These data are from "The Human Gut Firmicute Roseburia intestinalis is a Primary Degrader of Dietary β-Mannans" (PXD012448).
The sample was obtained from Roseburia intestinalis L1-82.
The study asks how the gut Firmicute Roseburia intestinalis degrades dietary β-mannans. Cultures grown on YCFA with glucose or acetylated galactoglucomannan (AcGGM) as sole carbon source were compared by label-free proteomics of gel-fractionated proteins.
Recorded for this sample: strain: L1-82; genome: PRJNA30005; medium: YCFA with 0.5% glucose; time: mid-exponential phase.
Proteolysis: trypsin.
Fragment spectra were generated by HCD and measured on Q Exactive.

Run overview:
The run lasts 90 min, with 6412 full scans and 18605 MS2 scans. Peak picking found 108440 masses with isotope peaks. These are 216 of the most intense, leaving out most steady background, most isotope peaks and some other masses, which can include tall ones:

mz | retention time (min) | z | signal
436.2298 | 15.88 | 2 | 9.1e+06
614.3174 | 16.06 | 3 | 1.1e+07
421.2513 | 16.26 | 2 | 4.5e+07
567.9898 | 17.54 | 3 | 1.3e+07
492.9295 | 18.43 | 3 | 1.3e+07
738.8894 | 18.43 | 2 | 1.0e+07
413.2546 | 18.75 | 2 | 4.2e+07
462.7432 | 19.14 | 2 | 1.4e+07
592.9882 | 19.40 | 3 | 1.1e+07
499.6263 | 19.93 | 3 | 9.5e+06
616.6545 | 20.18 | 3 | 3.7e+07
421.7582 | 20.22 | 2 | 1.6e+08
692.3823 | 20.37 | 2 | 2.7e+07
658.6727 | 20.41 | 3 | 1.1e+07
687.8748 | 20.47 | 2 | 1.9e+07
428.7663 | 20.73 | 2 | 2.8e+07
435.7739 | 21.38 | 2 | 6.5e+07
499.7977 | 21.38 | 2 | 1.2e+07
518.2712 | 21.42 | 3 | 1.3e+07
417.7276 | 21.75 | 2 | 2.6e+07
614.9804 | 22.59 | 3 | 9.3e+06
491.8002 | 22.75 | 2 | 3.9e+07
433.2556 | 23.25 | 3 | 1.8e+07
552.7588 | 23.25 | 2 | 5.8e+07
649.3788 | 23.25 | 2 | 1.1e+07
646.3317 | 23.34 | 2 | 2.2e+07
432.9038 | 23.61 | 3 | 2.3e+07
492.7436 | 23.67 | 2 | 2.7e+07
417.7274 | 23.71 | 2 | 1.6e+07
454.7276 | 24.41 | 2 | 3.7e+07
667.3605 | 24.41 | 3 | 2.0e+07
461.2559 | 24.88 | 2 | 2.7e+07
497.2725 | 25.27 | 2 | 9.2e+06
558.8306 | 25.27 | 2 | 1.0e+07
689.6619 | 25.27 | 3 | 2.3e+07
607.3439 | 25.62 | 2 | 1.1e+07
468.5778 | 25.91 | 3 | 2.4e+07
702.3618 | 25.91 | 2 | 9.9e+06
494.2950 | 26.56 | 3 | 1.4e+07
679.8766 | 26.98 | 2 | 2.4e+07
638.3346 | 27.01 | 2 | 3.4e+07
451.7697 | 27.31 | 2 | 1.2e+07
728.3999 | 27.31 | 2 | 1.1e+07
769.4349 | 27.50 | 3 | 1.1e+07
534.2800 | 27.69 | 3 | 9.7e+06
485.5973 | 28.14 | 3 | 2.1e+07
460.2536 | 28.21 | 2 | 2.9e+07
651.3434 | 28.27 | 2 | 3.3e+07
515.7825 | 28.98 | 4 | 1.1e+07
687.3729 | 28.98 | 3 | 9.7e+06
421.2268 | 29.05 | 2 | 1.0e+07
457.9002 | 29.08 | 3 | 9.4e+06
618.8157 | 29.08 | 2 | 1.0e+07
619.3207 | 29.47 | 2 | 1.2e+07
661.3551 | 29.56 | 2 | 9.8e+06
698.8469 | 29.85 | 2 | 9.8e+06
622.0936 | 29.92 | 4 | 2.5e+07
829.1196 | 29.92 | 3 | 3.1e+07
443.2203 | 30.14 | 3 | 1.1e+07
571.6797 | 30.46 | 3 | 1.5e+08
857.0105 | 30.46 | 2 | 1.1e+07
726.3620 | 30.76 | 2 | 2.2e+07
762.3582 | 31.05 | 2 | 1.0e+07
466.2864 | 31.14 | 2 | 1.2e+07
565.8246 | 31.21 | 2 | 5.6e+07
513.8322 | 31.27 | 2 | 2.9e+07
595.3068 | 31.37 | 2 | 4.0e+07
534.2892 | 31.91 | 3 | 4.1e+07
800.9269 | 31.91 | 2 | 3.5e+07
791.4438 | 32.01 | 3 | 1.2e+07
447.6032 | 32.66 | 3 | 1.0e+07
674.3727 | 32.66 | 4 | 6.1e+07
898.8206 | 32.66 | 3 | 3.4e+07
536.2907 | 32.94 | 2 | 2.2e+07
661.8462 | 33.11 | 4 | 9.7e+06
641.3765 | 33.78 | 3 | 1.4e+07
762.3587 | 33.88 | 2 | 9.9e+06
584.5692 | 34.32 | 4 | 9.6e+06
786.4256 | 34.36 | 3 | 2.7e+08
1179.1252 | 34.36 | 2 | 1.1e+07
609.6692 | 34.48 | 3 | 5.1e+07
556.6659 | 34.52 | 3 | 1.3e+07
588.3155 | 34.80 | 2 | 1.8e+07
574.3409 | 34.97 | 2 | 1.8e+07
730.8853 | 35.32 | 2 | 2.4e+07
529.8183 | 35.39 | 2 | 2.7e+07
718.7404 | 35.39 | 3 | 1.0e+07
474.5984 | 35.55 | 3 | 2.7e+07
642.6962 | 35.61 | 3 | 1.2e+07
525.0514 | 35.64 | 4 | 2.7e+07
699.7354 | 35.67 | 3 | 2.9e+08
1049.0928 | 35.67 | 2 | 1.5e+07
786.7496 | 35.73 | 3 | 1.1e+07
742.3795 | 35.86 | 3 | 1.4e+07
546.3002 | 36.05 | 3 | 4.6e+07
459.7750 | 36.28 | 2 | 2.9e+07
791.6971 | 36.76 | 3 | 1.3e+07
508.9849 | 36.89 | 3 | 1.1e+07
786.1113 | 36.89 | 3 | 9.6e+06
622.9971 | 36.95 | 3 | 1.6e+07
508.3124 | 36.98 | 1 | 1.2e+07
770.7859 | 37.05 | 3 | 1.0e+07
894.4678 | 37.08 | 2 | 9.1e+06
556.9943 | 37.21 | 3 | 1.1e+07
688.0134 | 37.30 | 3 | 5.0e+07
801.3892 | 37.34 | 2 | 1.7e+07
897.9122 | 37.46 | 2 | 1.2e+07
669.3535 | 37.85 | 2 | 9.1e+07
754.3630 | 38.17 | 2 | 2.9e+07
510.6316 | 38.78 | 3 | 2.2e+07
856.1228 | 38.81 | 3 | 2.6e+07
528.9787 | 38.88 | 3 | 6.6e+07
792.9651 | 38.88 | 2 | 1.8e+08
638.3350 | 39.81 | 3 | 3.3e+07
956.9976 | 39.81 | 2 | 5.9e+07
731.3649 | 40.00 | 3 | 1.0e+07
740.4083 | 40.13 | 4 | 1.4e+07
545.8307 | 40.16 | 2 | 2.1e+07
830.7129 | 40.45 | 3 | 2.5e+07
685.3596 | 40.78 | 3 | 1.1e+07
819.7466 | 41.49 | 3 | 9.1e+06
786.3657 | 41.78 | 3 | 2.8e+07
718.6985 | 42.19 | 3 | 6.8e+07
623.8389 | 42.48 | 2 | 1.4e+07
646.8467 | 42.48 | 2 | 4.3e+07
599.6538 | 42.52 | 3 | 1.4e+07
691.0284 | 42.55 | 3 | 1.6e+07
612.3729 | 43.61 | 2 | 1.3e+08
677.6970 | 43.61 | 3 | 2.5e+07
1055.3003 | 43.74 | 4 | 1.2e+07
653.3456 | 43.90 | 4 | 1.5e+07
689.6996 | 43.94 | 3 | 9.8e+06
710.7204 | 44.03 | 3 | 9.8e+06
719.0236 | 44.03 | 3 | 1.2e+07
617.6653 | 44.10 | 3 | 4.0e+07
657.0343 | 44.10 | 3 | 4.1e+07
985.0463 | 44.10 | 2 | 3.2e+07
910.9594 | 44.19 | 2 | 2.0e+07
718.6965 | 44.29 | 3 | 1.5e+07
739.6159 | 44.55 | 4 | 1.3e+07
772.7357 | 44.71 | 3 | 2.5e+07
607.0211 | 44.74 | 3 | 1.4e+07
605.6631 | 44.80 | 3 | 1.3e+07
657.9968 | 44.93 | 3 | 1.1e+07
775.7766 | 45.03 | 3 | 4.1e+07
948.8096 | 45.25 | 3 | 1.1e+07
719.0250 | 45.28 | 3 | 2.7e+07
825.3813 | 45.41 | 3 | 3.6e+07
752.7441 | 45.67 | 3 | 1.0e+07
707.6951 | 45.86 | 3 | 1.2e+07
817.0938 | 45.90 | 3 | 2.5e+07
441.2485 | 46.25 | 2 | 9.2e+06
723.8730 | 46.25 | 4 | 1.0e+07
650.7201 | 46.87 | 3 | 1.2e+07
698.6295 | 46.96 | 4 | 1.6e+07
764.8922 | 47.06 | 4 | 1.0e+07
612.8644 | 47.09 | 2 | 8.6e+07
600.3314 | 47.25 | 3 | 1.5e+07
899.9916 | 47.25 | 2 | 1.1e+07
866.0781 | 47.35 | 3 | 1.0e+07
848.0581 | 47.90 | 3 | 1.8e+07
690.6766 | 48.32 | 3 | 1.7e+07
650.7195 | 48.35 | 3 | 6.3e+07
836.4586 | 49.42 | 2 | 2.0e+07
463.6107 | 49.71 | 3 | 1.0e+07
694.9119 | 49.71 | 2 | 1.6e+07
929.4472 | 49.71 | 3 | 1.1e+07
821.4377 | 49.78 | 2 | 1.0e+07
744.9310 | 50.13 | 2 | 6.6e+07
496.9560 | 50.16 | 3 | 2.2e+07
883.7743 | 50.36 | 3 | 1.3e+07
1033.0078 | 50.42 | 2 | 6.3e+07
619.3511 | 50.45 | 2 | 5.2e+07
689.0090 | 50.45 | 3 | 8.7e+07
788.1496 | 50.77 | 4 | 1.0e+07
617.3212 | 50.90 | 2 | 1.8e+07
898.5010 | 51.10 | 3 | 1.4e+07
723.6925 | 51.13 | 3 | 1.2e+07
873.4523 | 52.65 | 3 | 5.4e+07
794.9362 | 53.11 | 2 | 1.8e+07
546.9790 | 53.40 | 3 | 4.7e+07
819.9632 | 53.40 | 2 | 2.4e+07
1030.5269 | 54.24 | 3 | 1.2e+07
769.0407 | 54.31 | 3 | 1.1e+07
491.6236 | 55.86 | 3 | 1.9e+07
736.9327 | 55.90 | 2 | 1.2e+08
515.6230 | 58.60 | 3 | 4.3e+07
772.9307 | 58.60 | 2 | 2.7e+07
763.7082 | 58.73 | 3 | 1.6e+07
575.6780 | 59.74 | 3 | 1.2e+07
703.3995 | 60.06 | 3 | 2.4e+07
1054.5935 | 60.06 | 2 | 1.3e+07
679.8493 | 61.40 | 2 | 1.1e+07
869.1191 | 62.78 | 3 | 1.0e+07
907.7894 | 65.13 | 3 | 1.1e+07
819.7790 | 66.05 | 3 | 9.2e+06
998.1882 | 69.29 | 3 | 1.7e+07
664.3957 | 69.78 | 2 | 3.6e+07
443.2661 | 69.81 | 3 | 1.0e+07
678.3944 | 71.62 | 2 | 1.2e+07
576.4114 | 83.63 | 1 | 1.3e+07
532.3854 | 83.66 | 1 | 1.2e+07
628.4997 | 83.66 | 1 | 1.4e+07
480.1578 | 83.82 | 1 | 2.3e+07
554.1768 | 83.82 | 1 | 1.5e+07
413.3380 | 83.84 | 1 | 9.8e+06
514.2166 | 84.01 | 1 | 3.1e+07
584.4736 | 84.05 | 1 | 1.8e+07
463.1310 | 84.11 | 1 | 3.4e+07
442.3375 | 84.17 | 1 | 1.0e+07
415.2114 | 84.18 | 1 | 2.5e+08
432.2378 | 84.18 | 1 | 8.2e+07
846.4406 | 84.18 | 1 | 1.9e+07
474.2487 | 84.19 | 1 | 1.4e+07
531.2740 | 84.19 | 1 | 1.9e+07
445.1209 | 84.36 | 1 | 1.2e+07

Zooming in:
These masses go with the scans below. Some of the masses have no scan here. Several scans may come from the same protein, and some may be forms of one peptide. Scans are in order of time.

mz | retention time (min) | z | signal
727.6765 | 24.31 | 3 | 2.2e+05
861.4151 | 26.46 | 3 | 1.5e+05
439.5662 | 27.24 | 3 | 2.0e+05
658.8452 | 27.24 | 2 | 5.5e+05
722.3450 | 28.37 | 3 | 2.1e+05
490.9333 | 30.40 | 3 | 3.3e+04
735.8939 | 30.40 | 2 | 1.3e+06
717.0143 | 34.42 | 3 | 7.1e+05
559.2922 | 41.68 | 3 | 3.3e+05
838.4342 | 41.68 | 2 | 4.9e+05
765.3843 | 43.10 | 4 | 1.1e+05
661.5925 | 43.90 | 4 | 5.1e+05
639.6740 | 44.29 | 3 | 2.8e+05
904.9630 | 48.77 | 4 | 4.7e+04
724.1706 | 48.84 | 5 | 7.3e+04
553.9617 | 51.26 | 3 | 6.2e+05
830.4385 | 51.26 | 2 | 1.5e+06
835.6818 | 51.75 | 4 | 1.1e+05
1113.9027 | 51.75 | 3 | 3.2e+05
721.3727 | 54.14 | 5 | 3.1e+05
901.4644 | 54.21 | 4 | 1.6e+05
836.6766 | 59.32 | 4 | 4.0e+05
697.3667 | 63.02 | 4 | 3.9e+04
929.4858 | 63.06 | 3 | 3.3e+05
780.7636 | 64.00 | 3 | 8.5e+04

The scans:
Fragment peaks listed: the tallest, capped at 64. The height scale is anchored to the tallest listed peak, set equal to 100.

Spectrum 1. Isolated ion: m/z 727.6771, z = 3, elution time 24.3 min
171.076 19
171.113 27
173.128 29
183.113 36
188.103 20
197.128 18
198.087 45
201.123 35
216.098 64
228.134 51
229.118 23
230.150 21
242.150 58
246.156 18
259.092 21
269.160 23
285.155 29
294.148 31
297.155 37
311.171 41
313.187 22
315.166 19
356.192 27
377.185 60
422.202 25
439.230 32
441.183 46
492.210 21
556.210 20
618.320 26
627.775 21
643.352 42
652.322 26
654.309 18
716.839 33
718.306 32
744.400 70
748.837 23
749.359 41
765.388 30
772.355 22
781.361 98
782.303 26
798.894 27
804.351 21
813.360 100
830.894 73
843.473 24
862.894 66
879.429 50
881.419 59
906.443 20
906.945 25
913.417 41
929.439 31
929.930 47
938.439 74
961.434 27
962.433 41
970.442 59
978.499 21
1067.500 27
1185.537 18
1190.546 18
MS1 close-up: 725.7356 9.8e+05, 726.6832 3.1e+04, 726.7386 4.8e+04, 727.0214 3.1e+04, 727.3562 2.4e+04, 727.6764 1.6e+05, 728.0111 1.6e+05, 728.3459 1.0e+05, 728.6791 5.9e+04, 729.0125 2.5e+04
Proposed peptides:
1) AGINTVEELTNRTPEDM[+15.9949]M[+15.9949]K	very strong, 99%
Source protein: DNA-directed RNA polymerase subunit alpha (rpoA, C7GCX5)
Marked peaks:
| m/z | ion |
|---|---|
| 294.148 | y2 |
| 441.183 | y3 |
| 556.210 | y4 |
| 782.303 | y6 |
| 627.775 | y10²⁺ |
| 748.837 | y12²⁺ |
| 813.360 | y13²⁺ |
| 862.894 | y14²⁺ |
| 913.417 | y15²⁺ |
| 970.442 | y16²⁺ |
| 242.150 | b3 |
| 356.192 | b4 |
| 230.150 | y2-CH4SO |
| 377.185 | y3-CH4SO |
| 492.210 | y4-CH4SO |
| 718.306 | y6-CH4SO |
| 1190.546 | y10-CH4SO |
| 716.839 | y12-CH4SO²⁺ |
| 781.361 | y13-CH4SO²⁺ |
| 804.351 | y13-H2O²⁺ |
| 830.894 | y14-CH4SO²⁺ |
| 881.419 | y15-CH4SO²⁺ |
| 938.439 | y16-CH4SO²⁺ |
| 961.434 | y16-H2O²⁺ |
| 439.230 | b5-H2O |
| 285.155 | GIN internal |
| 297.155 | NTV-H2O internal |
| 315.166 | NTV internal |

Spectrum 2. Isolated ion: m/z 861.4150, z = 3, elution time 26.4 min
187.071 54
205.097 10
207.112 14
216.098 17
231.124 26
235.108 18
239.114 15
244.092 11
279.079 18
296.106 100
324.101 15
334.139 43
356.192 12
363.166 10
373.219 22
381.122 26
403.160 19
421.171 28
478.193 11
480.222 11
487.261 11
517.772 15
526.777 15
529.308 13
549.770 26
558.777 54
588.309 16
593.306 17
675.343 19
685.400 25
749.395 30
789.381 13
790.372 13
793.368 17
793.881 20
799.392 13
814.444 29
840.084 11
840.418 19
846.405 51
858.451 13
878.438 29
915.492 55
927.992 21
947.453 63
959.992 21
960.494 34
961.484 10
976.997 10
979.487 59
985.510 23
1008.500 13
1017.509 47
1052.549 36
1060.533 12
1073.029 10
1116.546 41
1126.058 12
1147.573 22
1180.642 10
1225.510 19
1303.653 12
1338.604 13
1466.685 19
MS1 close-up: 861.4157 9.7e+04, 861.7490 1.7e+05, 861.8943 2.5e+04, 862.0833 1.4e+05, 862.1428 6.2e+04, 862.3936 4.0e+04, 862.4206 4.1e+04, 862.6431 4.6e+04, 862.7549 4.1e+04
Proposed peptides: not identified
Seems to contain ions of: C[+57.0215]YGADDVQEGVAIM[+15.9949]HHENVGVSITGNSTNPTR (4+), giving b2 324.101, y3 373.219, b3 381.122, y4 487.261, y5 588.309, y6 675.343, y7 789.381, y8 846.405, y9 947.453, y10 1060.533, y11 1147.573, y13 1303.653

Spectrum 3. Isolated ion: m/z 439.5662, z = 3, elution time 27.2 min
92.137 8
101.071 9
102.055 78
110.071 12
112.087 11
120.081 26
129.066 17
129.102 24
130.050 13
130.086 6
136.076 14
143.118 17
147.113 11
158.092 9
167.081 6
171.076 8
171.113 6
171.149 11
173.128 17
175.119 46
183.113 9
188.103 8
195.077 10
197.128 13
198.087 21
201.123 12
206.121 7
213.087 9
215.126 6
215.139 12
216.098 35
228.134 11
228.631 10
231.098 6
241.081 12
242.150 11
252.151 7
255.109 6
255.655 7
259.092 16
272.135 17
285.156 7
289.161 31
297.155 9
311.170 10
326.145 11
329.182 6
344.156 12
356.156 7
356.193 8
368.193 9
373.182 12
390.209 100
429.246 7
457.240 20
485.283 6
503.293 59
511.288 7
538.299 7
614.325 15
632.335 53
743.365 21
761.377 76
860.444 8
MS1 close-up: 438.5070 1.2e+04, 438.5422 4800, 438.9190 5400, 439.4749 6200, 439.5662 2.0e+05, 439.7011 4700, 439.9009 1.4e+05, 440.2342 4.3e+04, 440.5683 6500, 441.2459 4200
Proposed peptides:
1) AGINTVEELTNR	very strong, 99%
Source protein: DNA-directed RNA polymerase subunit alpha (rpoA, C7GCX5)
Marked peaks:
| m/z | ion |
|---|---|
| 175.119 | y1 |
| 289.161 | y2 |
| 390.209 | y3 |
| 503.293 | y4 |
| 252.151 | y4²⁺ |
| 632.335 | y5 |
| 761.377 | y6 |
| 860.444 | y7 |
| 129.066 | b2 |
| 242.150 | b3 |
| 356.193 | b4 |
| 457.240 | b5 |
| 158.092 | y1-NH3 |
| 272.135 | y2-NH3 |
| 373.182 | y3-NH3 |
| 485.283 | y4-H2O |
| 614.325 | y5-H2O |
| 743.365 | y6-H2O |
| 538.299 | b6-H2O |
| 101.071 | a2 |
| 429.246 | a5 |
| 143.118 | GI-CO internal |
| 171.113 | GI internal |
| 173.128 | TV-CO internal |
| 183.113 | TV-H2O internal |
| 188.103 | NT-CO internal |
| 197.128 | LT-H2O internal |
| 198.087 | NT-H2O internal |
| 201.123 | TV internal |
| 215.139 | LT internal |
| 216.098 | NT internal |
| 228.134 | IN internal |
| 231.098 | EE-CO internal |
| 241.081 | EE-H2O internal |
| 259.092 | EE internal |
| 285.156 | GIN internal |
| 311.170 | INT-H2O internal |
| 329.182 | INT internal |
| 102.055 | E immonium |
| 112.087 | R-NH3 immonium |

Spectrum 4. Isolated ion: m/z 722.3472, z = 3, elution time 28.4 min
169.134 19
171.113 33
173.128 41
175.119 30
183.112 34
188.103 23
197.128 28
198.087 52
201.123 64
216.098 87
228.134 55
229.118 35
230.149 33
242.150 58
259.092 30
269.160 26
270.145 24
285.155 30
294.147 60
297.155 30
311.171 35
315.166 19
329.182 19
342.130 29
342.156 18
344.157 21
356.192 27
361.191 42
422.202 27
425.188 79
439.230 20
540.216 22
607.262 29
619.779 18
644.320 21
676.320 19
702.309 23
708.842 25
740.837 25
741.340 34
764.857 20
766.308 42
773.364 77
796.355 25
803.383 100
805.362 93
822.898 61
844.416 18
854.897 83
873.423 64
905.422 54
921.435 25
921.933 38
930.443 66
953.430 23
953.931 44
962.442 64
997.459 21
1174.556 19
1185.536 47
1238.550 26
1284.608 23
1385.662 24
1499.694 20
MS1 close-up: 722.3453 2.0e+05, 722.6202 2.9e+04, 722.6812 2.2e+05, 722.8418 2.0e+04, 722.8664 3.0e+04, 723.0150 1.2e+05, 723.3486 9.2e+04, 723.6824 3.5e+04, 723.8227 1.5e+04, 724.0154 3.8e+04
Relative to scan 1, this peptide measures about 15.99 Da lighter. Shared peaks include that scan's b3, b4 and y2. Shifted by that mass, divided by the ion's charge: scan 1's y3 to 425.188, y4 to 540.216, y6 to 766.308, y10²⁺ to 619.779, y12²⁺ to 740.837.
Proposed peptides:
1) AGINTVEELTNRTPEDMM[+15.9949]K	strong, 95%
Source protein: DNA-directed RNA polymerase subunit alpha (rpoA, C7GCX5)
Marked peaks:
| m/z | ion |
|---|---|
| 294.147 | y2 |
| 425.188 | y3 |
| 540.216 | y4 |
| 766.308 | y6 |
| 1238.550 | y10 |
| 619.779 | y10²⁺ |
| 676.320 | y11²⁺ |
| 740.837 | y12²⁺ |
| 805.362 | y13²⁺ |
| 854.897 | y14²⁺ |
| 905.422 | y15²⁺ |
| 962.442 | y16²⁺ |
| 242.150 | b3 |
| 356.192 | b4 |
| 230.149 | y2-CH4SO |
| 361.191 | y3-CH4SO |
| 702.309 | y6-CH4SO |
| 1174.556 | y10-CH4SO |
| 644.320 | y11-CH4SO²⁺ |
| 708.842 | y12-CH4SO²⁺ |
| 773.364 | y13-CH4SO²⁺ |
| 796.355 | y13-H2O²⁺ |
| 822.898 | y14-CH4SO²⁺ |
| 873.423 | y15-CH4SO²⁺ |
| 930.443 | y16-CH4SO²⁺ |
| 953.430 | y16-H2O²⁺ |
| 953.931 | y16-NH3²⁺ |
| 439.230 | b5-H2O |
| 285.155 | GIN internal |
| 297.155 | NTV-H2O internal |
| 311.171 | INT-H2O internal |
| 315.166 | NTV internal |
| 329.182 | INT internal |
| 342.130 | PED internal |
| 741.340 | y12²⁺+i |

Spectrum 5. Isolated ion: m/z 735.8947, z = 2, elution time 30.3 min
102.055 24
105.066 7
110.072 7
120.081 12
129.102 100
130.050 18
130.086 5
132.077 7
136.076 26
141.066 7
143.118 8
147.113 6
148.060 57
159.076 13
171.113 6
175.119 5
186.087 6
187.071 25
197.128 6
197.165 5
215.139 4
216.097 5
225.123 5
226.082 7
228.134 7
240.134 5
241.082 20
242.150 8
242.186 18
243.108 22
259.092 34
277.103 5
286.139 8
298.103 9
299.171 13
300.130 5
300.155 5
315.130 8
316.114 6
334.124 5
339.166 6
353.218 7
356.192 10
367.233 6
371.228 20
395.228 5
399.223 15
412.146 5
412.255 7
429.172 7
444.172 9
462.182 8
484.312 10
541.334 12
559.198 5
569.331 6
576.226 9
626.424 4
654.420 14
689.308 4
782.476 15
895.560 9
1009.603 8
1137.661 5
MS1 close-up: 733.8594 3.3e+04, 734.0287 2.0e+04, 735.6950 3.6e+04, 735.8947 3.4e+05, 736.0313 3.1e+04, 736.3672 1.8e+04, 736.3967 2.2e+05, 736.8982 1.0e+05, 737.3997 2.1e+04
Proposed peptides:
1) LKELGLQLNQGEE	very strong, 99%
Source protein: DNA-directed RNA polymerase subunit alpha (rpoA, C7GCX5)
Marked peaks:
| m/z | ion |
|---|---|
| 148.060 | y1 |
| 277.103 | y2 |
| 334.124 | y3 |
| 462.182 | y4 |
| 576.226 | y5 |
| 689.308 | y6 |
| 242.186 | b2 |
| 371.228 | b3 |
| 484.312 | b4 |
| 541.334 | b5 |
| 654.420 | b6 |
| 782.476 | b7 |
| 895.560 | b8 |
| 1009.603 | b9 |
| 1137.661 | b10 |
| 569.331 | b10²⁺ |
| 130.050 | y1-H2O |
| 259.092 | y2-H2O |
| 316.114 | y3-H2O |
| 444.172 | y4-H2O |
| 559.198 | y5-NH3 |
| 353.218 | b3-H2O |
| 626.424 | a6 |
| 299.171 | GLQ internal |
| 300.130 | NQG internal |
| 300.155 | ELG internal |
| 315.130 | QGE internal |
| 356.192 | QLN internal |
| 412.255 | LGLQ internal |
| 429.172 | NQGE internal |
| 102.055 | E immonium |

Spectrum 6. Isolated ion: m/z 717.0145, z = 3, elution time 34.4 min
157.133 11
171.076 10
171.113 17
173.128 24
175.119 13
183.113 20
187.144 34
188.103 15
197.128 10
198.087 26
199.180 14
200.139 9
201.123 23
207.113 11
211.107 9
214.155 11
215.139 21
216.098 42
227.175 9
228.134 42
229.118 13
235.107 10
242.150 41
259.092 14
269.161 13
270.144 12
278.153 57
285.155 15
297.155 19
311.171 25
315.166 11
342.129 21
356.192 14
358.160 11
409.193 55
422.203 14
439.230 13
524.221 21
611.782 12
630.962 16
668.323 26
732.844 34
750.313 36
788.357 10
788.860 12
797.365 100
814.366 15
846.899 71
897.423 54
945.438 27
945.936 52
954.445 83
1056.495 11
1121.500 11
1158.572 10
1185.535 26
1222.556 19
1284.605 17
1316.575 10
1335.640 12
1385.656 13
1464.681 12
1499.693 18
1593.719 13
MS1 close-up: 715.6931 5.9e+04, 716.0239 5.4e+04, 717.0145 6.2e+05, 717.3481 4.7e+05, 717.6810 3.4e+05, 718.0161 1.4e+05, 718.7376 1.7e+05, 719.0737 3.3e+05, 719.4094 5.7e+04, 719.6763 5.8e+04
Against scan 4, the neutral mass is about 16.00 Da lighter. Recurring here: scan 4's b3 and b4. Moved by the same mass: that scan's y2 to 278.153, y3 to 409.193, y4 to 524.221, y6 to 750.313, y10 to 1222.556.
Proposed peptides:
1) AGINTVEELTNRTPEDMMK	very strong, 99%
Source protein: DNA-directed RNA polymerase subunit alpha (rpoA, C7GCX5)
Marked peaks:
| m/z | ion |
|---|---|
| 278.153 | y2 |
| 409.193 | y3 |
| 524.221 | y4 |
| 750.313 | y6 |
| 1121.500 | y9 |
| 1222.556 | y10 |
| 611.782 | y10²⁺ |
| 1335.640 | y11 |
| 668.323 | y11²⁺ |
| 1464.681 | y12 |
| 732.844 | y12²⁺ |
| 1593.719 | y13 |
| 797.365 | y13²⁺ |
| 846.899 | y14²⁺ |
| 897.423 | y15²⁺ |
| 954.445 | y16²⁺ |
| 242.150 | b3 |
| 356.192 | b4 |
| 788.357 | y13-H2O²⁺ |
| 945.438 | y16-H2O²⁺ |
| 945.936 | y16-NH3²⁺ |
| 439.230 | b5-H2O |
| 214.155 | a3 |
| 171.113 | GI internal |
| 173.128 | TV-CO internal |
| 183.113 | TV-H2O internal |
| 187.144 | LT-CO internal |
| 188.103 | NT-CO internal |
| 197.128 | LT-H2O internal |
| 198.087 | NT-H2O internal |
| 200.139 | IN-CO internal |
| 201.123 | TV internal |
| 211.107 | VE-H2O internal |
| 215.139 | LT internal |
| 216.098 | NT internal |
| 228.134 | IN internal |
| 229.118 | VE internal |
| 259.092 | EE internal |
| 285.155 | GIN internal |
| 297.155 | NTV-H2O internal |
| 315.166 | NTV internal |
| 342.129 | PED internal |
| 358.160 | VEE internal |
| 788.860 | y13-H2O²⁺+i |

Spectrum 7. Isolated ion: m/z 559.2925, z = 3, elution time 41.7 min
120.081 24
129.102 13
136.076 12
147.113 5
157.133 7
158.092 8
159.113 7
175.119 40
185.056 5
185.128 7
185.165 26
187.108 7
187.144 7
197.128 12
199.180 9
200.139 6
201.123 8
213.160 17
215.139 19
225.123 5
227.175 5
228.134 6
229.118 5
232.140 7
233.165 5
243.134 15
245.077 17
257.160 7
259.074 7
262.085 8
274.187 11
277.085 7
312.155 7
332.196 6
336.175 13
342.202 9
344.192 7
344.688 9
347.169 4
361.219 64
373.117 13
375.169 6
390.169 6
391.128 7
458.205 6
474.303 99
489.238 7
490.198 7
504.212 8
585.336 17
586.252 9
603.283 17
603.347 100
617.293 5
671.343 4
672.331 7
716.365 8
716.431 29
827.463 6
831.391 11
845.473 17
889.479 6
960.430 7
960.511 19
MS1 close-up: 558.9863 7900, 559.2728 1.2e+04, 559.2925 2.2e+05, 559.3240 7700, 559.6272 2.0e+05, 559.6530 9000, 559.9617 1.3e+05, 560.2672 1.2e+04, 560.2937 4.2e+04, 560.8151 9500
Proposed peptides:
1) VLEM[+15.9949]NIDELELSVR	very strong, 99%
Source protein: DNA-directed RNA polymerase subunit alpha (rpoA, C7GCX5)
Marked peaks:
| m/z | ion |
|---|---|
| 175.119 | y1 |
| 274.187 | y2 |
| 361.219 | y3 |
| 474.303 | y4 |
| 603.347 | y5 |
| 716.431 | y6 |
| 845.473 | y7 |
| 213.160 | b2 |
| 342.202 | b3 |
| 489.238 | b4 |
| 603.283 | b5 |
| 716.365 | b6 |
| 831.391 | b7 |
| 960.430 | b8 |
| 158.092 | y1-NH3 |
| 257.160 | y2-NH3 |
| 344.192 | y3-NH3 |
| 585.336 | y5-H2O |
| 827.463 | y7-H2O |
| 586.252 | b5-NH3 |
| 185.165 | a2 |
| 159.113 | SV-CO internal |
| 187.108 | SV internal |
| 200.139 | NI-CO internal |
| 201.123 | LS internal |
| 215.139 | LE-CO internal |
| 225.123 | LE-H2O internal |
| 228.134 | NI internal |
| 229.118 | ID internal |
| 243.134 | LE internal |
| 245.077 | DE internal |
| 259.074 | EM[+15.9949]-H2O internal |
| 262.085 | M[+15.9949]N internal |
| 277.085 | EM[+15.9949] internal |
| 373.117 | EM[+15.9949]N-H2O internal |
| 375.169 | M[+15.9949]NI internal |
| 390.169 | LEM[+15.9949] internal |
| 391.128 | EM[+15.9949]N internal |
| 490.198 | M[+15.9949]NID internal |
| 504.212 | LEM[+15.9949]N internal |

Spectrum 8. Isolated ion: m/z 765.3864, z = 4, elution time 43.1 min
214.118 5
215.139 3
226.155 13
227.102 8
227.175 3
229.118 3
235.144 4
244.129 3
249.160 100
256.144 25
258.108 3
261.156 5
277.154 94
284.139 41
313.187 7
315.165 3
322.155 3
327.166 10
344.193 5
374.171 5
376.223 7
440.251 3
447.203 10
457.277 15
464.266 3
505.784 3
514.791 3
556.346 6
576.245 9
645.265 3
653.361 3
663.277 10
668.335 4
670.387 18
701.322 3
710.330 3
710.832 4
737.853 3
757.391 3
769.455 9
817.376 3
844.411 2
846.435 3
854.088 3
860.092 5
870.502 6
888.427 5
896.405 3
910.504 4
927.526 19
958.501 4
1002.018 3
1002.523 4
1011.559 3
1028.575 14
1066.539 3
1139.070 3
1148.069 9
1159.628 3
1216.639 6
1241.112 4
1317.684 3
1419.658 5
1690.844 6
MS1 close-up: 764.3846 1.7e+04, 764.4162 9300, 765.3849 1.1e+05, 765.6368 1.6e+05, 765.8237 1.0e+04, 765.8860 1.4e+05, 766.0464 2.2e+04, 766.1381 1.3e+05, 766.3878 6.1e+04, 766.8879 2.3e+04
Proposed peptides: no confident match

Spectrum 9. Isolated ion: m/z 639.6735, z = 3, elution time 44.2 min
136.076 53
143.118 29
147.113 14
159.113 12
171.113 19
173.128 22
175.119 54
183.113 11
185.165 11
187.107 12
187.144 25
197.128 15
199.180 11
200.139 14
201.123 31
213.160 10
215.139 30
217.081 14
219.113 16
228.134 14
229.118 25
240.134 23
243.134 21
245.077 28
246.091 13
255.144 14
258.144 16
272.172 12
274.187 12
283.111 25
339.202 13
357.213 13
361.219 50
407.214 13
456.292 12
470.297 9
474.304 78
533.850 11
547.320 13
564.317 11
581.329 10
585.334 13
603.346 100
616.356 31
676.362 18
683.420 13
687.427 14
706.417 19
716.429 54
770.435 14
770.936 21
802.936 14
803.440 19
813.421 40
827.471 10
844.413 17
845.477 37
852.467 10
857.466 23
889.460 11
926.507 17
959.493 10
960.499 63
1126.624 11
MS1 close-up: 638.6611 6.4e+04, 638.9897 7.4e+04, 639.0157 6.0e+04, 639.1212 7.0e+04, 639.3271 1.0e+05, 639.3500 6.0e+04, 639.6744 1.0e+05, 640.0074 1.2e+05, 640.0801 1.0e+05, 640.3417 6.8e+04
Compared with scan 7, the neutral mass is about 241.14 Da heavier. Recurring here: scan 7's y1, y2, y3, y4, y5, y6 and y7.
Proposed peptides:
1) EKVLEMNIDELELSVR	very strong, 99%
Source protein: DNA-directed RNA polymerase subunit alpha (rpoA, C7GCX5)
Marked peaks:
| m/z | ion |
|---|---|
| 175.119 | y1 |
| 274.187 | y2 |
| 361.219 | y3 |
| 474.304 | y4 |
| 603.346 | y5 |
| 716.429 | y6 |
| 845.477 | y7 |
| 960.499 | y8 |
| 258.144 | b2 |
| 357.213 | b3 |
| 470.297 | b4 |
| 456.292 | y4-H2O |
| 585.334 | y5-H2O |
| 240.134 | b2-H2O |
| 339.202 | b3-H2O |
| 581.329 | b5-H2O |
| 159.113 | SV-CO internal |
| 173.128 | LS-CO internal |
| 183.113 | LS-H2O internal |
| 185.165 | VL-CO internal |
| 187.107 | SV internal |
| 200.139 | NI-CO internal |
| 201.123 | LS internal |
| 213.160 | VL internal |
| 215.139 | LE-CO internal |
| 217.081 | DE-CO internal |
| 228.134 | NI internal |
| 229.118 | ID internal |
| 243.134 | LE internal |
| 245.077 | DE internal |
| 246.091 | MN internal |

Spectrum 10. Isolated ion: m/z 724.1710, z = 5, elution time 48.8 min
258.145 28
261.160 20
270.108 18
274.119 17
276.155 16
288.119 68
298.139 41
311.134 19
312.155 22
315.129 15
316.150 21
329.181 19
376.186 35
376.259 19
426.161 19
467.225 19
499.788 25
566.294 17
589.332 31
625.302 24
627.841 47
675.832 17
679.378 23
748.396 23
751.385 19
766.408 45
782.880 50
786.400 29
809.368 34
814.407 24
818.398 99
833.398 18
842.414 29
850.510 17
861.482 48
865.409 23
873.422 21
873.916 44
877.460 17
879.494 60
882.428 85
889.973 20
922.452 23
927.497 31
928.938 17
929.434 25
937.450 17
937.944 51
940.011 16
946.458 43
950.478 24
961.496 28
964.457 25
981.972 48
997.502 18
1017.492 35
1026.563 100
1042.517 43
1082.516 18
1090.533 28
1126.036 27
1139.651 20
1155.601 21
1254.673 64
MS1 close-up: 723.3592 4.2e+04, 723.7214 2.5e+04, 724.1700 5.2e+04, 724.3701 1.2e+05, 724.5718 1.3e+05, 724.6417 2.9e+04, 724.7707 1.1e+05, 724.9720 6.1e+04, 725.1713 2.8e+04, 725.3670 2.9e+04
Proposed peptides:
1) VLSEHLSLFIDLSEAAQQADVM[+15.9949]IEKEDNAKEK	very strong, 99%
Source protein: DNA-directed RNA polymerase subunit alpha (rpoA, C7GCX5)
Marked peaks:
| m/z | ion |
|---|---|
| 276.155 | y2 |
| 589.332 | y5 |
| 833.398 | y7 |
| 961.496 | y8 |
| 1090.533 | y9 |
| 675.832 | y11²⁺ |
| 782.880 | y13²⁺ |
| 818.398 | y14²⁺ |
| 882.428 | y15²⁺ |
| 946.458 | y16²⁺ |
| 981.972 | y17²⁺ |
| 1017.492 | y18²⁺ |
| 566.294 | b5 |
| 679.378 | b6 |
| 766.408 | b7 |
| 879.494 | b8 |
| 1026.563 | b9 |
| 1139.651 | b10 |
| 1254.673 | b11 |
| 627.841 | b11²⁺ |
| 258.145 | y2-H2O |
| 786.400 | y14-CH4SO²⁺ |
| 873.422 | y15-H2O²⁺ |
| 873.916 | y15-NH3²⁺ |
| 937.450 | y16-H2O²⁺ |
| 937.944 | y16-NH3²⁺ |
| 748.396 | b7-H2O |
| 861.482 | b8-H2O |
| 261.160 | LF internal |
| 270.108 | SEA-H2O internal |
| 288.119 | SEA internal |
| 298.139 | DLS-H2O internal |
| 315.129 | QAD internal |
| 316.150 | DLS internal |
| 329.181 | AKE internal |
| 376.186 | FID internal |
| 467.225 | LSEH internal |

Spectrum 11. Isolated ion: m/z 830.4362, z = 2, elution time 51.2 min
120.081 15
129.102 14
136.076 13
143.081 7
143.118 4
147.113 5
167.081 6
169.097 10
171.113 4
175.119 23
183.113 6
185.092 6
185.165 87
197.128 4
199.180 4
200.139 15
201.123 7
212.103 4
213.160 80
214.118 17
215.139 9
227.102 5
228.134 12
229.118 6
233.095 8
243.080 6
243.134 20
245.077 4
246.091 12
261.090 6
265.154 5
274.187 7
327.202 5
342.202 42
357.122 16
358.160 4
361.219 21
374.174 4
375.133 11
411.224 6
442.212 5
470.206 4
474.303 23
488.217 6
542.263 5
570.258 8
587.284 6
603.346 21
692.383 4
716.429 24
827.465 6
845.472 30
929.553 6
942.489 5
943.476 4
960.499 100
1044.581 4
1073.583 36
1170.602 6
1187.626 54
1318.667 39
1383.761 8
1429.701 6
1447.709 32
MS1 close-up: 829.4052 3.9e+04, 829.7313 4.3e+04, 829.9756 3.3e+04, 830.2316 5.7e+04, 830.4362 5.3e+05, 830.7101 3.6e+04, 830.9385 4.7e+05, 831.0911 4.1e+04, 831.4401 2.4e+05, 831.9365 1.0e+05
Relative to scan 7, the neutral mass is about 16.00 Da lighter. Shared peaks include that scan's b3, y1, y2, y3, y4, y5, y6 and y7. Shifted by that mass: scan 7's b5 to 587.284.
Proposed peptides:
1) VLEMNIDELELSVR	very strong, 99%
Source protein: DNA-directed RNA polymerase subunit alpha (rpoA, C7GCX5)
Marked peaks:
| m/z | ion |
|---|---|
| 175.119 | y1 |
| 274.187 | y2 |
| 361.219 | y3 |
| 474.303 | y4 |
| 603.346 | y5 |
| 716.429 | y6 |
| 845.472 | y7 |
| 960.499 | y8 |
| 1073.583 | y9 |
| 1187.626 | y10 |
| 1318.667 | y11 |
| 1447.709 | y12 |
| 213.160 | b2 |
| 342.202 | b3 |
| 587.284 | b5 |
| 827.465 | y7-H2O |
| 942.489 | y8-H2O |
| 943.476 | y8-NH3 |
| 1170.602 | y10-NH3 |
| 1429.701 | y12-H2O |
| 570.258 | b5-NH3 |
| 185.165 | a2 |
| 183.113 | LS-H2O internal |
| 200.139 | NI-CO internal |
| 201.123 | LS internal |
| 215.139 | LE-CO internal |
| 228.134 | NI internal |
| 229.118 | ID internal |
| 233.095 | EM-CO internal |
| 243.080 | EM-H2O internal |
| 243.134 | LE internal |
| 245.077 | DE internal |
| 246.091 | MN internal |
| 261.090 | EM internal |
| 357.122 | EMN-H2O internal |
| 358.160 | IDE internal |
| 374.174 | LEM internal |
| 375.133 | EMN internal |
| 488.217 | LEMN internal |

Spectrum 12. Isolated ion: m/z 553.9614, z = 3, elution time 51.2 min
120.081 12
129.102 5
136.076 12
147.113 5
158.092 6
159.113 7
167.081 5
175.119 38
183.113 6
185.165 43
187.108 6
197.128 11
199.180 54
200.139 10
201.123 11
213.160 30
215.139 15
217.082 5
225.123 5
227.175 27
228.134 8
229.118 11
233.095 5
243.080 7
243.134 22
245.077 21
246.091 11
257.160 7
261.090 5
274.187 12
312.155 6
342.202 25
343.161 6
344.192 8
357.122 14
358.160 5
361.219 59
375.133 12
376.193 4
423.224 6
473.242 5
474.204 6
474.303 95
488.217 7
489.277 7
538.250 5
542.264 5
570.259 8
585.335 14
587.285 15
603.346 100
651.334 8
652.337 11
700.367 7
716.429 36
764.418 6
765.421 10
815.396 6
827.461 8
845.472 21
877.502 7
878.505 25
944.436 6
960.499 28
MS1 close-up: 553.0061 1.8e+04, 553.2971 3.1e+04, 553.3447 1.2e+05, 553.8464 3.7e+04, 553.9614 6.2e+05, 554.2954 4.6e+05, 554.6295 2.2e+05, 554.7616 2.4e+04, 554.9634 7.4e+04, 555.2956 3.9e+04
Same neutral mass as scan 11, in a different charge state and at about the same time. Shared peaks include scan 11's y1, y2, y3, y4, y5, y6, y7 and y8.
Proposed peptides:
1) VLEMNIDELELSVR	very strong, 99%
Source protein: DNA-directed RNA polymerase subunit alpha (rpoA, C7GCX5)
Marked peaks:
| m/z | ion |
|---|---|
| 175.119 | y1 |
| 274.187 | y2 |
| 361.219 | y3 |
| 474.303 | y4 |
| 603.346 | y5 |
| 716.429 | y6 |
| 845.472 | y7 |
| 960.499 | y8 |
| 213.160 | b2 |
| 342.202 | b3 |
| 473.242 | b4 |
| 587.285 | b5 |
| 700.367 | b6 |
| 815.396 | b7 |
| 944.436 | b8 |
| 158.092 | y1-NH3 |
| 257.160 | y2-NH3 |
| 344.192 | y3-NH3 |
| 585.335 | y5-H2O |
| 827.461 | y7-H2O |
| 570.259 | b5-NH3 |
| 185.165 | a2 |
| 159.113 | SV-CO internal |
| 183.113 | LS-H2O internal |
| 187.108 | SV internal |
| 200.139 | NI-CO internal |
| 201.123 | LS internal |
| 215.139 | LE-CO internal |
| 217.082 | DE-CO internal |
| 225.123 | LE-H2O internal |
| 228.134 | NI internal |
| 229.118 | ID internal |
| 233.095 | EM-CO internal |
| 243.080 | EM-H2O internal |
| 243.134 | LE internal |
| 245.077 | DE internal |
| 246.091 | MN internal |
| 261.090 | EM internal |
| 343.161 | NID internal |
| 357.122 | EMN-H2O internal |
| 358.160 | IDE internal |
| 375.133 | EMN internal |
| 474.204 | MNID internal |
| 488.217 | LEMN internal |

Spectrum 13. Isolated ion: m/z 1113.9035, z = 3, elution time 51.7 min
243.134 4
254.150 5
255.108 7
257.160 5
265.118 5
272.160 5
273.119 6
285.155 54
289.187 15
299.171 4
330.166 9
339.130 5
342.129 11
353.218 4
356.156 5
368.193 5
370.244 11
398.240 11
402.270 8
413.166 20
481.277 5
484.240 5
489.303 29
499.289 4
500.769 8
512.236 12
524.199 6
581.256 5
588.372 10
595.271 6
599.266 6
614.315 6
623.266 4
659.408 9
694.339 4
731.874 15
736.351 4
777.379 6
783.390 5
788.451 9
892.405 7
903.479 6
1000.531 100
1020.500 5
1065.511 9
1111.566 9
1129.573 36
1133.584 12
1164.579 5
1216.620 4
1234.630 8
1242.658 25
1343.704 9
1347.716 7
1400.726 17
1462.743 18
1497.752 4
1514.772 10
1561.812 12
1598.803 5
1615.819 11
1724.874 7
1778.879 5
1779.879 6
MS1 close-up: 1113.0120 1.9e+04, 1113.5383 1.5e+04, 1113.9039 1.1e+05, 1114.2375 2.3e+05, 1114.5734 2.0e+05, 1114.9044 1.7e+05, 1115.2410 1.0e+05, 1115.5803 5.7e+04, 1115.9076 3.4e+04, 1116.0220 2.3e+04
Proposed peptides:
1) VGQITDYDKLTLDVYTNGTLEPDEAVSLAAK	very strong, 99%
Source protein: DNA-directed RNA polymerase subunit alpha (rpoA, C7GCX5)
Marked peaks:
| m/z | ion |
|---|---|
| 289.187 | y3 |
| 402.270 | y4 |
| 489.303 | y5 |
| 588.372 | y6 |
| 659.408 | y7 |
| 788.451 | y8 |
| 903.479 | y9 |
| 1000.531 | y10 |
| 500.769 | y10²⁺ |
| 1129.573 | y11 |
| 1242.658 | y12 |
| 1343.704 | y13 |
| 1400.726 | y14 |
| 1514.772 | y15 |
| 1615.819 | y16 |
| 1778.879 | y17 |
| 285.155 | b3 |
| 398.240 | b4 |
| 499.289 | b5 |
| 614.315 | b6 |
| 777.379 | b7 |
| 892.405 | b8 |
| 1020.500 | b9 |
| 1133.584 | b10 |
| 1234.630 | b11 |
| 1347.716 | b12 |
| 1462.743 | b13 |
| 731.874 | b13²⁺ |
| 1561.812 | b14 |
| 1724.874 | b15 |
| 272.160 | y3-NH3 |
| 1111.566 | y11-H2O |
| 1497.752 | y15-NH3 |
| 1598.803 | y16-NH3 |
| 481.277 | b5-H2O |
| 1216.620 | b11-H2O |
| 257.160 | a3 |
| 370.244 | a4 |
| 243.134 | LE internal |
| 255.108 | TNG-H2O internal |
| 265.118 | YT internal |
| 273.119 | TNG internal |
| 299.171 | GQI internal |
| 330.166 | ITD internal |
| 342.129 | EPD internal |
| 413.166 | PDEA internal |
| 512.236 | PDEAV internal |
| 599.266 | PDEAVS internal |
| 1779.879 | y17+i |

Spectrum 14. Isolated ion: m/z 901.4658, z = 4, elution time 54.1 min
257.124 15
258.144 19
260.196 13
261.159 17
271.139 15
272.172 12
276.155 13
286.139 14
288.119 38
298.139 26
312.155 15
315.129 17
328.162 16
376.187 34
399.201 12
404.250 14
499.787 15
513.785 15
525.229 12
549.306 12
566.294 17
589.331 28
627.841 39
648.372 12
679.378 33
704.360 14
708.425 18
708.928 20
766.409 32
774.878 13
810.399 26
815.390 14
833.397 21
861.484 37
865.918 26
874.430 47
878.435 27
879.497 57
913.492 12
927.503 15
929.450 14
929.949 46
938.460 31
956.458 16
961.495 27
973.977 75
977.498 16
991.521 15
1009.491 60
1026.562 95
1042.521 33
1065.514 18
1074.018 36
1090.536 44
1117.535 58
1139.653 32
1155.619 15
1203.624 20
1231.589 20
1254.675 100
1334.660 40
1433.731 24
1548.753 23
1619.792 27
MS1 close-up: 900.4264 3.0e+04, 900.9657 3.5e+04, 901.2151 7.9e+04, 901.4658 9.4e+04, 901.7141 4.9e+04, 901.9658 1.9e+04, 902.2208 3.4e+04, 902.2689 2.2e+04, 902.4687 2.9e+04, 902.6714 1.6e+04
Proposed peptides:
1) VLSEHLSLFIDLSEAAQQADVMIEKEDNAKEK selected as M+2	very strong, 99%
Source protein: DNA-directed RNA polymerase subunit alpha (rpoA, C7GCX5)
Marked peaks:
| m/z | ion |
|---|---|
| 276.155 | y2 |
| 404.250 | y3 |
| 589.331 | y5 |
| 704.360 | y6 |
| 833.397 | y7 |
| 961.495 | y8 |
| 1090.536 | y9 |
| 1203.624 | y10 |
| 1334.660 | y11 |
| 1433.731 | y12 |
| 1548.753 | y13 |
| 774.878 | y13²⁺ |
| 1619.792 | y14 |
| 810.399 | y14²⁺ |
| 874.430 | y15²⁺ |
| 938.460 | y16²⁺ |
| 973.977 | y17²⁺ |
| 1009.491 | y18²⁺ |
| 1074.018 | y19²⁺ |
| 1117.535 | y20²⁺ |
| 1231.589 | y22²⁺ |
| 566.294 | b5 |
| 679.378 | b6 |
| 766.409 | b7 |
| 879.497 | b8 |
| 1026.562 | b9 |
| 513.785 | b9²⁺ |
| 1139.653 | b10 |
| 1254.675 | b11 |
| 627.841 | b11²⁺ |
| 991.521 | b18²⁺ |
| 258.144 | y2-H2O |
| 815.390 | y7-H2O |
| 865.918 | y15-NH3²⁺ |
| 929.450 | y16-H2O²⁺ |
| 929.949 | y16-NH3²⁺ |
| 1065.514 | y19-NH3²⁺ |
| 861.484 | b8-H2O |
| 257.124 | QQ internal |
| 261.159 | LF internal |
| 271.139 | AAQ internal |
| 286.139 | ADV internal |
| 288.119 | SEA internal |
| 315.129 | QAD internal |
| 328.162 | AQQ internal |
| 376.187 | FID internal |
| 399.201 | AAQQ internal |

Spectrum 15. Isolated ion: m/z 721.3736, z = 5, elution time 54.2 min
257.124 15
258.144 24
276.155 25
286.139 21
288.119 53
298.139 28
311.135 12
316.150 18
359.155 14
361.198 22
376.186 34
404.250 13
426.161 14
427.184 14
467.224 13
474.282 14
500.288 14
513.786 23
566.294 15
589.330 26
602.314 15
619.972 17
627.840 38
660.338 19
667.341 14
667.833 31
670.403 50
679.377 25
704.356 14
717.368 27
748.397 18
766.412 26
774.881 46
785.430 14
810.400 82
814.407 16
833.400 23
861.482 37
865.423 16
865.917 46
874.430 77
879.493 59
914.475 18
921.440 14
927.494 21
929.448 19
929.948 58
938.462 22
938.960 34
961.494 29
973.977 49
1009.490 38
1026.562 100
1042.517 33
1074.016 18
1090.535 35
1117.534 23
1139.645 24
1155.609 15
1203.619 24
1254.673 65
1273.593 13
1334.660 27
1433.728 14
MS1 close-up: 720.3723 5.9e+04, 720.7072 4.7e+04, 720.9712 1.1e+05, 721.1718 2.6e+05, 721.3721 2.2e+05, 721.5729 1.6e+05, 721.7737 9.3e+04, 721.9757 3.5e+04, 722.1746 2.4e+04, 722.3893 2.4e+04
Proposed peptides:
1) VLSEHLSLFIDLSEAAQQADVMIEKEDNAKEK selected as M+2	very strong, 99%
Source protein: DNA-directed RNA polymerase subunit alpha (rpoA, C7GCX5)
Marked peaks:
| m/z | ion |
|---|---|
| 276.155 | y2 |
| 404.250 | y3 |
| 589.330 | y5 |
| 704.356 | y6 |
| 833.400 | y7 |
| 961.494 | y8 |
| 1090.535 | y9 |
| 1203.619 | y10 |
| 602.314 | y10²⁺ |
| 1334.660 | y11 |
| 667.833 | y11²⁺ |
| 1433.728 | y12 |
| 717.368 | y12²⁺ |
| 774.881 | y13²⁺ |
| 810.400 | y14²⁺ |
| 874.430 | y15²⁺ |
| 938.462 | y16²⁺ |
| 973.977 | y17²⁺ |
| 1009.490 | y18²⁺ |
| 1074.016 | y19²⁺ |
| 1117.534 | y20²⁺ |
| 566.294 | b5 |
| 679.377 | b6 |
| 766.412 | b7 |
| 879.493 | b8 |
| 1026.562 | b9 |
| 513.786 | b9²⁺ |
| 1139.645 | b10 |
| 1254.673 | b11 |
| 627.840 | b11²⁺ |
| 927.494 | b17²⁺ |
| 258.144 | y2-H2O |
| 865.423 | y15-H2O²⁺ |
| 865.917 | y15-NH3²⁺ |
| 929.448 | y16-H2O²⁺ |
| 929.948 | y16-NH3²⁺ |
| 748.397 | b7-H2O |
| 861.482 | b8-H2O |
| 257.124 | QQ internal |
| 286.139 | ADV internal |
| 288.119 | SEA internal |
| 298.139 | DLS-H2O internal |
| 316.150 | DLS internal |
| 359.155 | SEAA internal |
| 376.186 | FID internal |
| 467.224 | LSEH internal |
| 938.960 | y16²⁺+i |

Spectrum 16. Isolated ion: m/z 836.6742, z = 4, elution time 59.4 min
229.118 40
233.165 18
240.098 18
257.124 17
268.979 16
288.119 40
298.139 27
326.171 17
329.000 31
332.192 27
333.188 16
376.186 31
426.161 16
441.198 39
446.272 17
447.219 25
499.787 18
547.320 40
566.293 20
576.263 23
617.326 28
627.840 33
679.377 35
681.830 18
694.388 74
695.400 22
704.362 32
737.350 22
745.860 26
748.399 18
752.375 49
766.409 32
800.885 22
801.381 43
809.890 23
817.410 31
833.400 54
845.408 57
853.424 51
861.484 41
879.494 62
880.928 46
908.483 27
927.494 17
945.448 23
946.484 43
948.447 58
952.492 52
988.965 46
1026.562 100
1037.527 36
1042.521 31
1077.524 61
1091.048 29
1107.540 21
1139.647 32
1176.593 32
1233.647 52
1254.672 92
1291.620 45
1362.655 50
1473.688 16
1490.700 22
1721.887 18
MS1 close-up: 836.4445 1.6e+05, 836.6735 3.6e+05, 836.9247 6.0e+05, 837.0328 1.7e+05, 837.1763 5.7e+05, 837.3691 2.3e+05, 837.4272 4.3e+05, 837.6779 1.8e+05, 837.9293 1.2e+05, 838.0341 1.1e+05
Relative to scan 10, this peptide measures about 273.15 Da lighter. Recurring here: scan 10's b5, b6, b7, b8, b9, b10, b11 and b11²⁺. Shifted by that mass, divided by the ion's charge: that scan's y14²⁺ to 681.830 (y12²⁺ here), y15²⁺ to 745.860 (y13²⁺ here), y16²⁺ to 809.890 (y14²⁺ here), y17²⁺ to 845.408 (y15²⁺ here), y18²⁺ to 880.928 (y16²⁺ here).
Proposed peptides:
1) VLSEHLSLFIDLSEAAQQADVMIEKEDNAK	very strong, 99%
Source protein: DNA-directed RNA polymerase subunit alpha (rpoA, C7GCX5)
Marked peaks:
| m/z | ion |
|---|---|
| 332.192 | y3 |
| 447.219 | y4 |
| 576.263 | y5 |
| 704.362 | y6 |
| 833.400 | y7 |
| 946.484 | y8 |
| 1077.524 | y9 |
| 1176.593 | y10 |
| 1291.620 | y11 |
| 1362.655 | y12 |
| 681.830 | y12²⁺ |
| 745.860 | y13²⁺ |
| 809.890 | y14²⁺ |
| 845.408 | y15²⁺ |
| 880.928 | y16²⁺ |
| 945.448 | y17²⁺ |
| 988.965 | y18²⁺ |
| 566.293 | b5 |
| 679.377 | b6 |
| 766.409 | b7 |
| 879.494 | b8 |
| 1026.562 | b9 |
| 1139.647 | b10 |
| 1254.672 | b11 |
| 627.840 | b11²⁺ |
| 927.494 | b17²⁺ |
| 1473.688 | y13-NH3 |
| 737.350 | y13-NH3²⁺ |
| 800.885 | y14-H2O²⁺ |
| 801.381 | y14-NH3²⁺ |
| 748.399 | b7-H2O |
| 861.484 | b8-H2O |
| 229.118 | ID internal |
| 257.124 | QQ internal |
| 288.119 | SEA internal |
| 376.186 | FID internal |

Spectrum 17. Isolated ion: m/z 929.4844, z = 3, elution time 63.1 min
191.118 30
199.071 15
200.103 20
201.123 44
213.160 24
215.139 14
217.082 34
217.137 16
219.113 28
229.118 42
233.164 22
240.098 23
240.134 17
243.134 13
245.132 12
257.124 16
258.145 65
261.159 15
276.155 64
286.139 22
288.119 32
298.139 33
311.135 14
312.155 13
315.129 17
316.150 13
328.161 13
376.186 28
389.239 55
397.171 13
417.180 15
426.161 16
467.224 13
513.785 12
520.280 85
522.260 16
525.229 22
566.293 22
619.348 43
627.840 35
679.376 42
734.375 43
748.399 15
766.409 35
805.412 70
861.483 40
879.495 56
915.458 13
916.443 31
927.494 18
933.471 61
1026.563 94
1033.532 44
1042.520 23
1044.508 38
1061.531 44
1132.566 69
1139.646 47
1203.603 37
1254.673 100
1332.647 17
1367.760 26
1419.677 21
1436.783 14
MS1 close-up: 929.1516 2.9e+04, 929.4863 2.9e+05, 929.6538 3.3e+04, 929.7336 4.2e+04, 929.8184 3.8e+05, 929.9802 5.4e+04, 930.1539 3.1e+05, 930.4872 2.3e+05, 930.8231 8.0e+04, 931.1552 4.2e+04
Against scan 16, the neutral mass is about 557.24 Da lighter. The peaks in common include that scan's b6, b7, b8, b9, b10, b11, b11²⁺ and b17²⁺. Shifted by that mass: scan 16's y8 to 389.239 (y3 here), y9 to 520.280 (y4 here), y10 to 619.348 (y5 here), y11 to 734.375 (y6 here), y12 to 805.412 (y7 here).
Proposed peptides:
1) VLSEHLSLFIDLSEAAQQADVMIEK	very strong, 99%
Source protein: DNA-directed RNA polymerase subunit alpha (rpoA, C7GCX5)
Marked peaks:
| m/z | ion |
|---|---|
| 276.155 | y2 |
| 389.239 | y3 |
| 520.280 | y4 |
| 619.348 | y5 |
| 734.375 | y6 |
| 805.412 | y7 |
| 933.471 | y8 |
| 1061.531 | y9 |
| 1132.566 | y10 |
| 1203.603 | y11 |
| 1332.647 | y12 |
| 1419.677 | y13 |
| 213.160 | b2 |
| 566.293 | b5 |
| 679.376 | b6 |
| 766.409 | b7 |
| 879.495 | b8 |
| 1026.563 | b9 |
| 513.785 | b9²⁺ |
| 1139.646 | b10 |
| 1254.673 | b11 |
| 627.840 | b11²⁺ |
| 1367.760 | b12 |
| 927.494 | b17²⁺ |
| 258.145 | y2-H2O |
| 915.458 | y8-H2O |
| 916.443 | y8-NH3 |
| 1044.508 | y9-NH3 |
| 522.260 | y9-H2O²⁺ |
| 748.399 | b7-H2O |
| 861.483 | b8-H2O |
| 1436.783 | b13-H2O |
| 199.071 | SE-H2O internal |
| 200.103 | AQ internal |
| 201.123 | LS internal |
| 215.139 | IE-CO internal |
| 217.082 | SE internal |
| 217.137 | MI-CO internal |
| 229.118 | ID internal |
| 233.164 | LF-CO internal |
| 243.134 | IE internal |
| 245.132 | MI internal |
| 257.124 | QQ internal |
| 261.159 | LF internal |
| 286.139 | ADV internal |
| 288.119 | SEA internal |
| 298.139 | DLS-H2O internal |
| 315.129 | QAD internal |
| 316.150 | DLS internal |
| 328.161 | AQQ internal |
| 376.186 | FID internal |
| 417.180 | ADVM internal |
| 467.224 | LSEH internal |

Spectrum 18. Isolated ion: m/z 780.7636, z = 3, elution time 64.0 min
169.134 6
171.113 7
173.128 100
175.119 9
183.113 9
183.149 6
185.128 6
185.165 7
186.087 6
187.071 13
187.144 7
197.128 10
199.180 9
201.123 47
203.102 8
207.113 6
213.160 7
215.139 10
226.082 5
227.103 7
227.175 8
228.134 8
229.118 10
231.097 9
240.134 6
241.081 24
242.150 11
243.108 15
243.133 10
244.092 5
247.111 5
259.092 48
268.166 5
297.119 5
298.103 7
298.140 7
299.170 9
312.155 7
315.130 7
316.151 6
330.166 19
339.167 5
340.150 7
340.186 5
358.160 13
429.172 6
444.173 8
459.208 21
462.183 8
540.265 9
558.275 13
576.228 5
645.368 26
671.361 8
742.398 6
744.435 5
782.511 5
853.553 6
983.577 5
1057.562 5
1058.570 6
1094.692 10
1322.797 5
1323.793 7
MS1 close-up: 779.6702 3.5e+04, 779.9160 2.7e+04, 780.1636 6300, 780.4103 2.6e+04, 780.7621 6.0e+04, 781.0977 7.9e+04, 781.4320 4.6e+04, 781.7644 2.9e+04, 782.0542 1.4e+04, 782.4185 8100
Proposed peptides:
1) SLEEVLAKLKELGLQLNQGEE	strong, 90%
Source protein: DNA-directed RNA polymerase subunit alpha (rpoA, C7GCX5)
Marked peaks:
| m/z | ion |
|---|---|
| 462.183 | y4 |
| 576.228 | y5 |
| 201.123 | b2 |
| 330.166 | b3 |
| 459.208 | b4 |
| 558.275 | b5 |
| 671.361 | b6 |
| 742.398 | b7 |
| 983.577 | b9 |
| 259.092 | y2-H2O |
| 444.173 | y4-H2O |
| 183.113 | b2-H2O |
| 312.155 | b3-H2O |
| 540.265 | b5-H2O |
| 173.128 | a2 |
| 171.113 | LG internal |
| 185.128 | LA internal |
| 185.165 | VL-CO internal |
| 186.087 | QG internal |
| 187.071 | GE internal |
| 213.160 | VL internal |
| 215.139 | LE-CO internal |
| 228.134 | LN internal |
| 229.118 | EV internal |
| 242.150 | LQ internal |
| 243.108 | NQ internal |
| 243.133 | LE internal |
| 297.119 | QGE-H2O internal |
| 299.170 | GLQ internal |
| 315.130 | QGE internal |
| 340.150 | EEV-H2O internal |
| 358.160 | EEV internal |
| 429.172 | NQGE internal |

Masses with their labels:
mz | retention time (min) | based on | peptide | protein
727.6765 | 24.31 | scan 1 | AGINTVEELTNRTPEDM[+15.9949]M[+15.9949]K | rpoA
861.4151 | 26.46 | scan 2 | unassigned | -
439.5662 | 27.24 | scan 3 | AGINTVEELTNR | rpoA
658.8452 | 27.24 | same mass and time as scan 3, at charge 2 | AGINTVEELTNR | rpoA
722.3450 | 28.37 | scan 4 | AGINTVEELTNRTPEDMM[+15.9949]K | rpoA
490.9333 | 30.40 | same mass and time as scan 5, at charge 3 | LKELGLQLNQGEE | rpoA
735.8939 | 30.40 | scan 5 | LKELGLQLNQGEE | rpoA
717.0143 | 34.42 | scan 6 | AGINTVEELTNRTPEDMMK | rpoA
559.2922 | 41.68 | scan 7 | VLEM[+15.9949]NIDELELSVR | rpoA
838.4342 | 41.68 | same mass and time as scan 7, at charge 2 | VLEM[+15.9949]NIDELELSVR | rpoA
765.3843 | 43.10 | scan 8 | unassigned | -
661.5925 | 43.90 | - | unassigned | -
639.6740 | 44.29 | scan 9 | EKVLEMNIDELELSVR | rpoA
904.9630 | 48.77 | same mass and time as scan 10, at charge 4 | VLSEHLSLFIDLSEAAQQADVM[+15.9949]IEKEDNAKEK | rpoA
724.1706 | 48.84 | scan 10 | VLSEHLSLFIDLSEAAQQADVM[+15.9949]IEKEDNAKEK | rpoA
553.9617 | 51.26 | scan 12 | VLEMNIDELELSVR | rpoA
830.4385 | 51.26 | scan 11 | VLEMNIDELELSVR | rpoA
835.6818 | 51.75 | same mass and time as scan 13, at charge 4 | VGQITDYDKLTLDVYTNGTLEPDEAVSLAAK | rpoA
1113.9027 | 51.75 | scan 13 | VGQITDYDKLTLDVYTNGTLEPDEAVSLAAK | rpoA
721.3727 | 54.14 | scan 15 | VLSEHLSLFIDLSEAAQQADVMIEKEDNAKEK selected as M+2 | rpoA
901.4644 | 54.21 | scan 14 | VLSEHLSLFIDLSEAAQQADVMIEKEDNAKEK selected as M+2 | rpoA
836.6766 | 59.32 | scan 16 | VLSEHLSLFIDLSEAAQQADVMIEKEDNAK | rpoA
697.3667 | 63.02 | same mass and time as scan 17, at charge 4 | VLSEHLSLFIDLSEAAQQADVMIEK | rpoA
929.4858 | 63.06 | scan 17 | VLSEHLSLFIDLSEAAQQADVMIEK | rpoA
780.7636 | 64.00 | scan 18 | SLEEVLAKLKELGLQLNQGEE | rpoA

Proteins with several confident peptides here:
- Scans 1, 3, 4, 5, 6, 7, 9, 10, 11, 12, 13, 14, 15, 16, 17 and 18: 10 peptides of DNA-directed RNA polymerase subunit alpha (rpoA, C7GCX5). These scans cover residues 189-265, 273-291 and 299-319 of its 319 residues.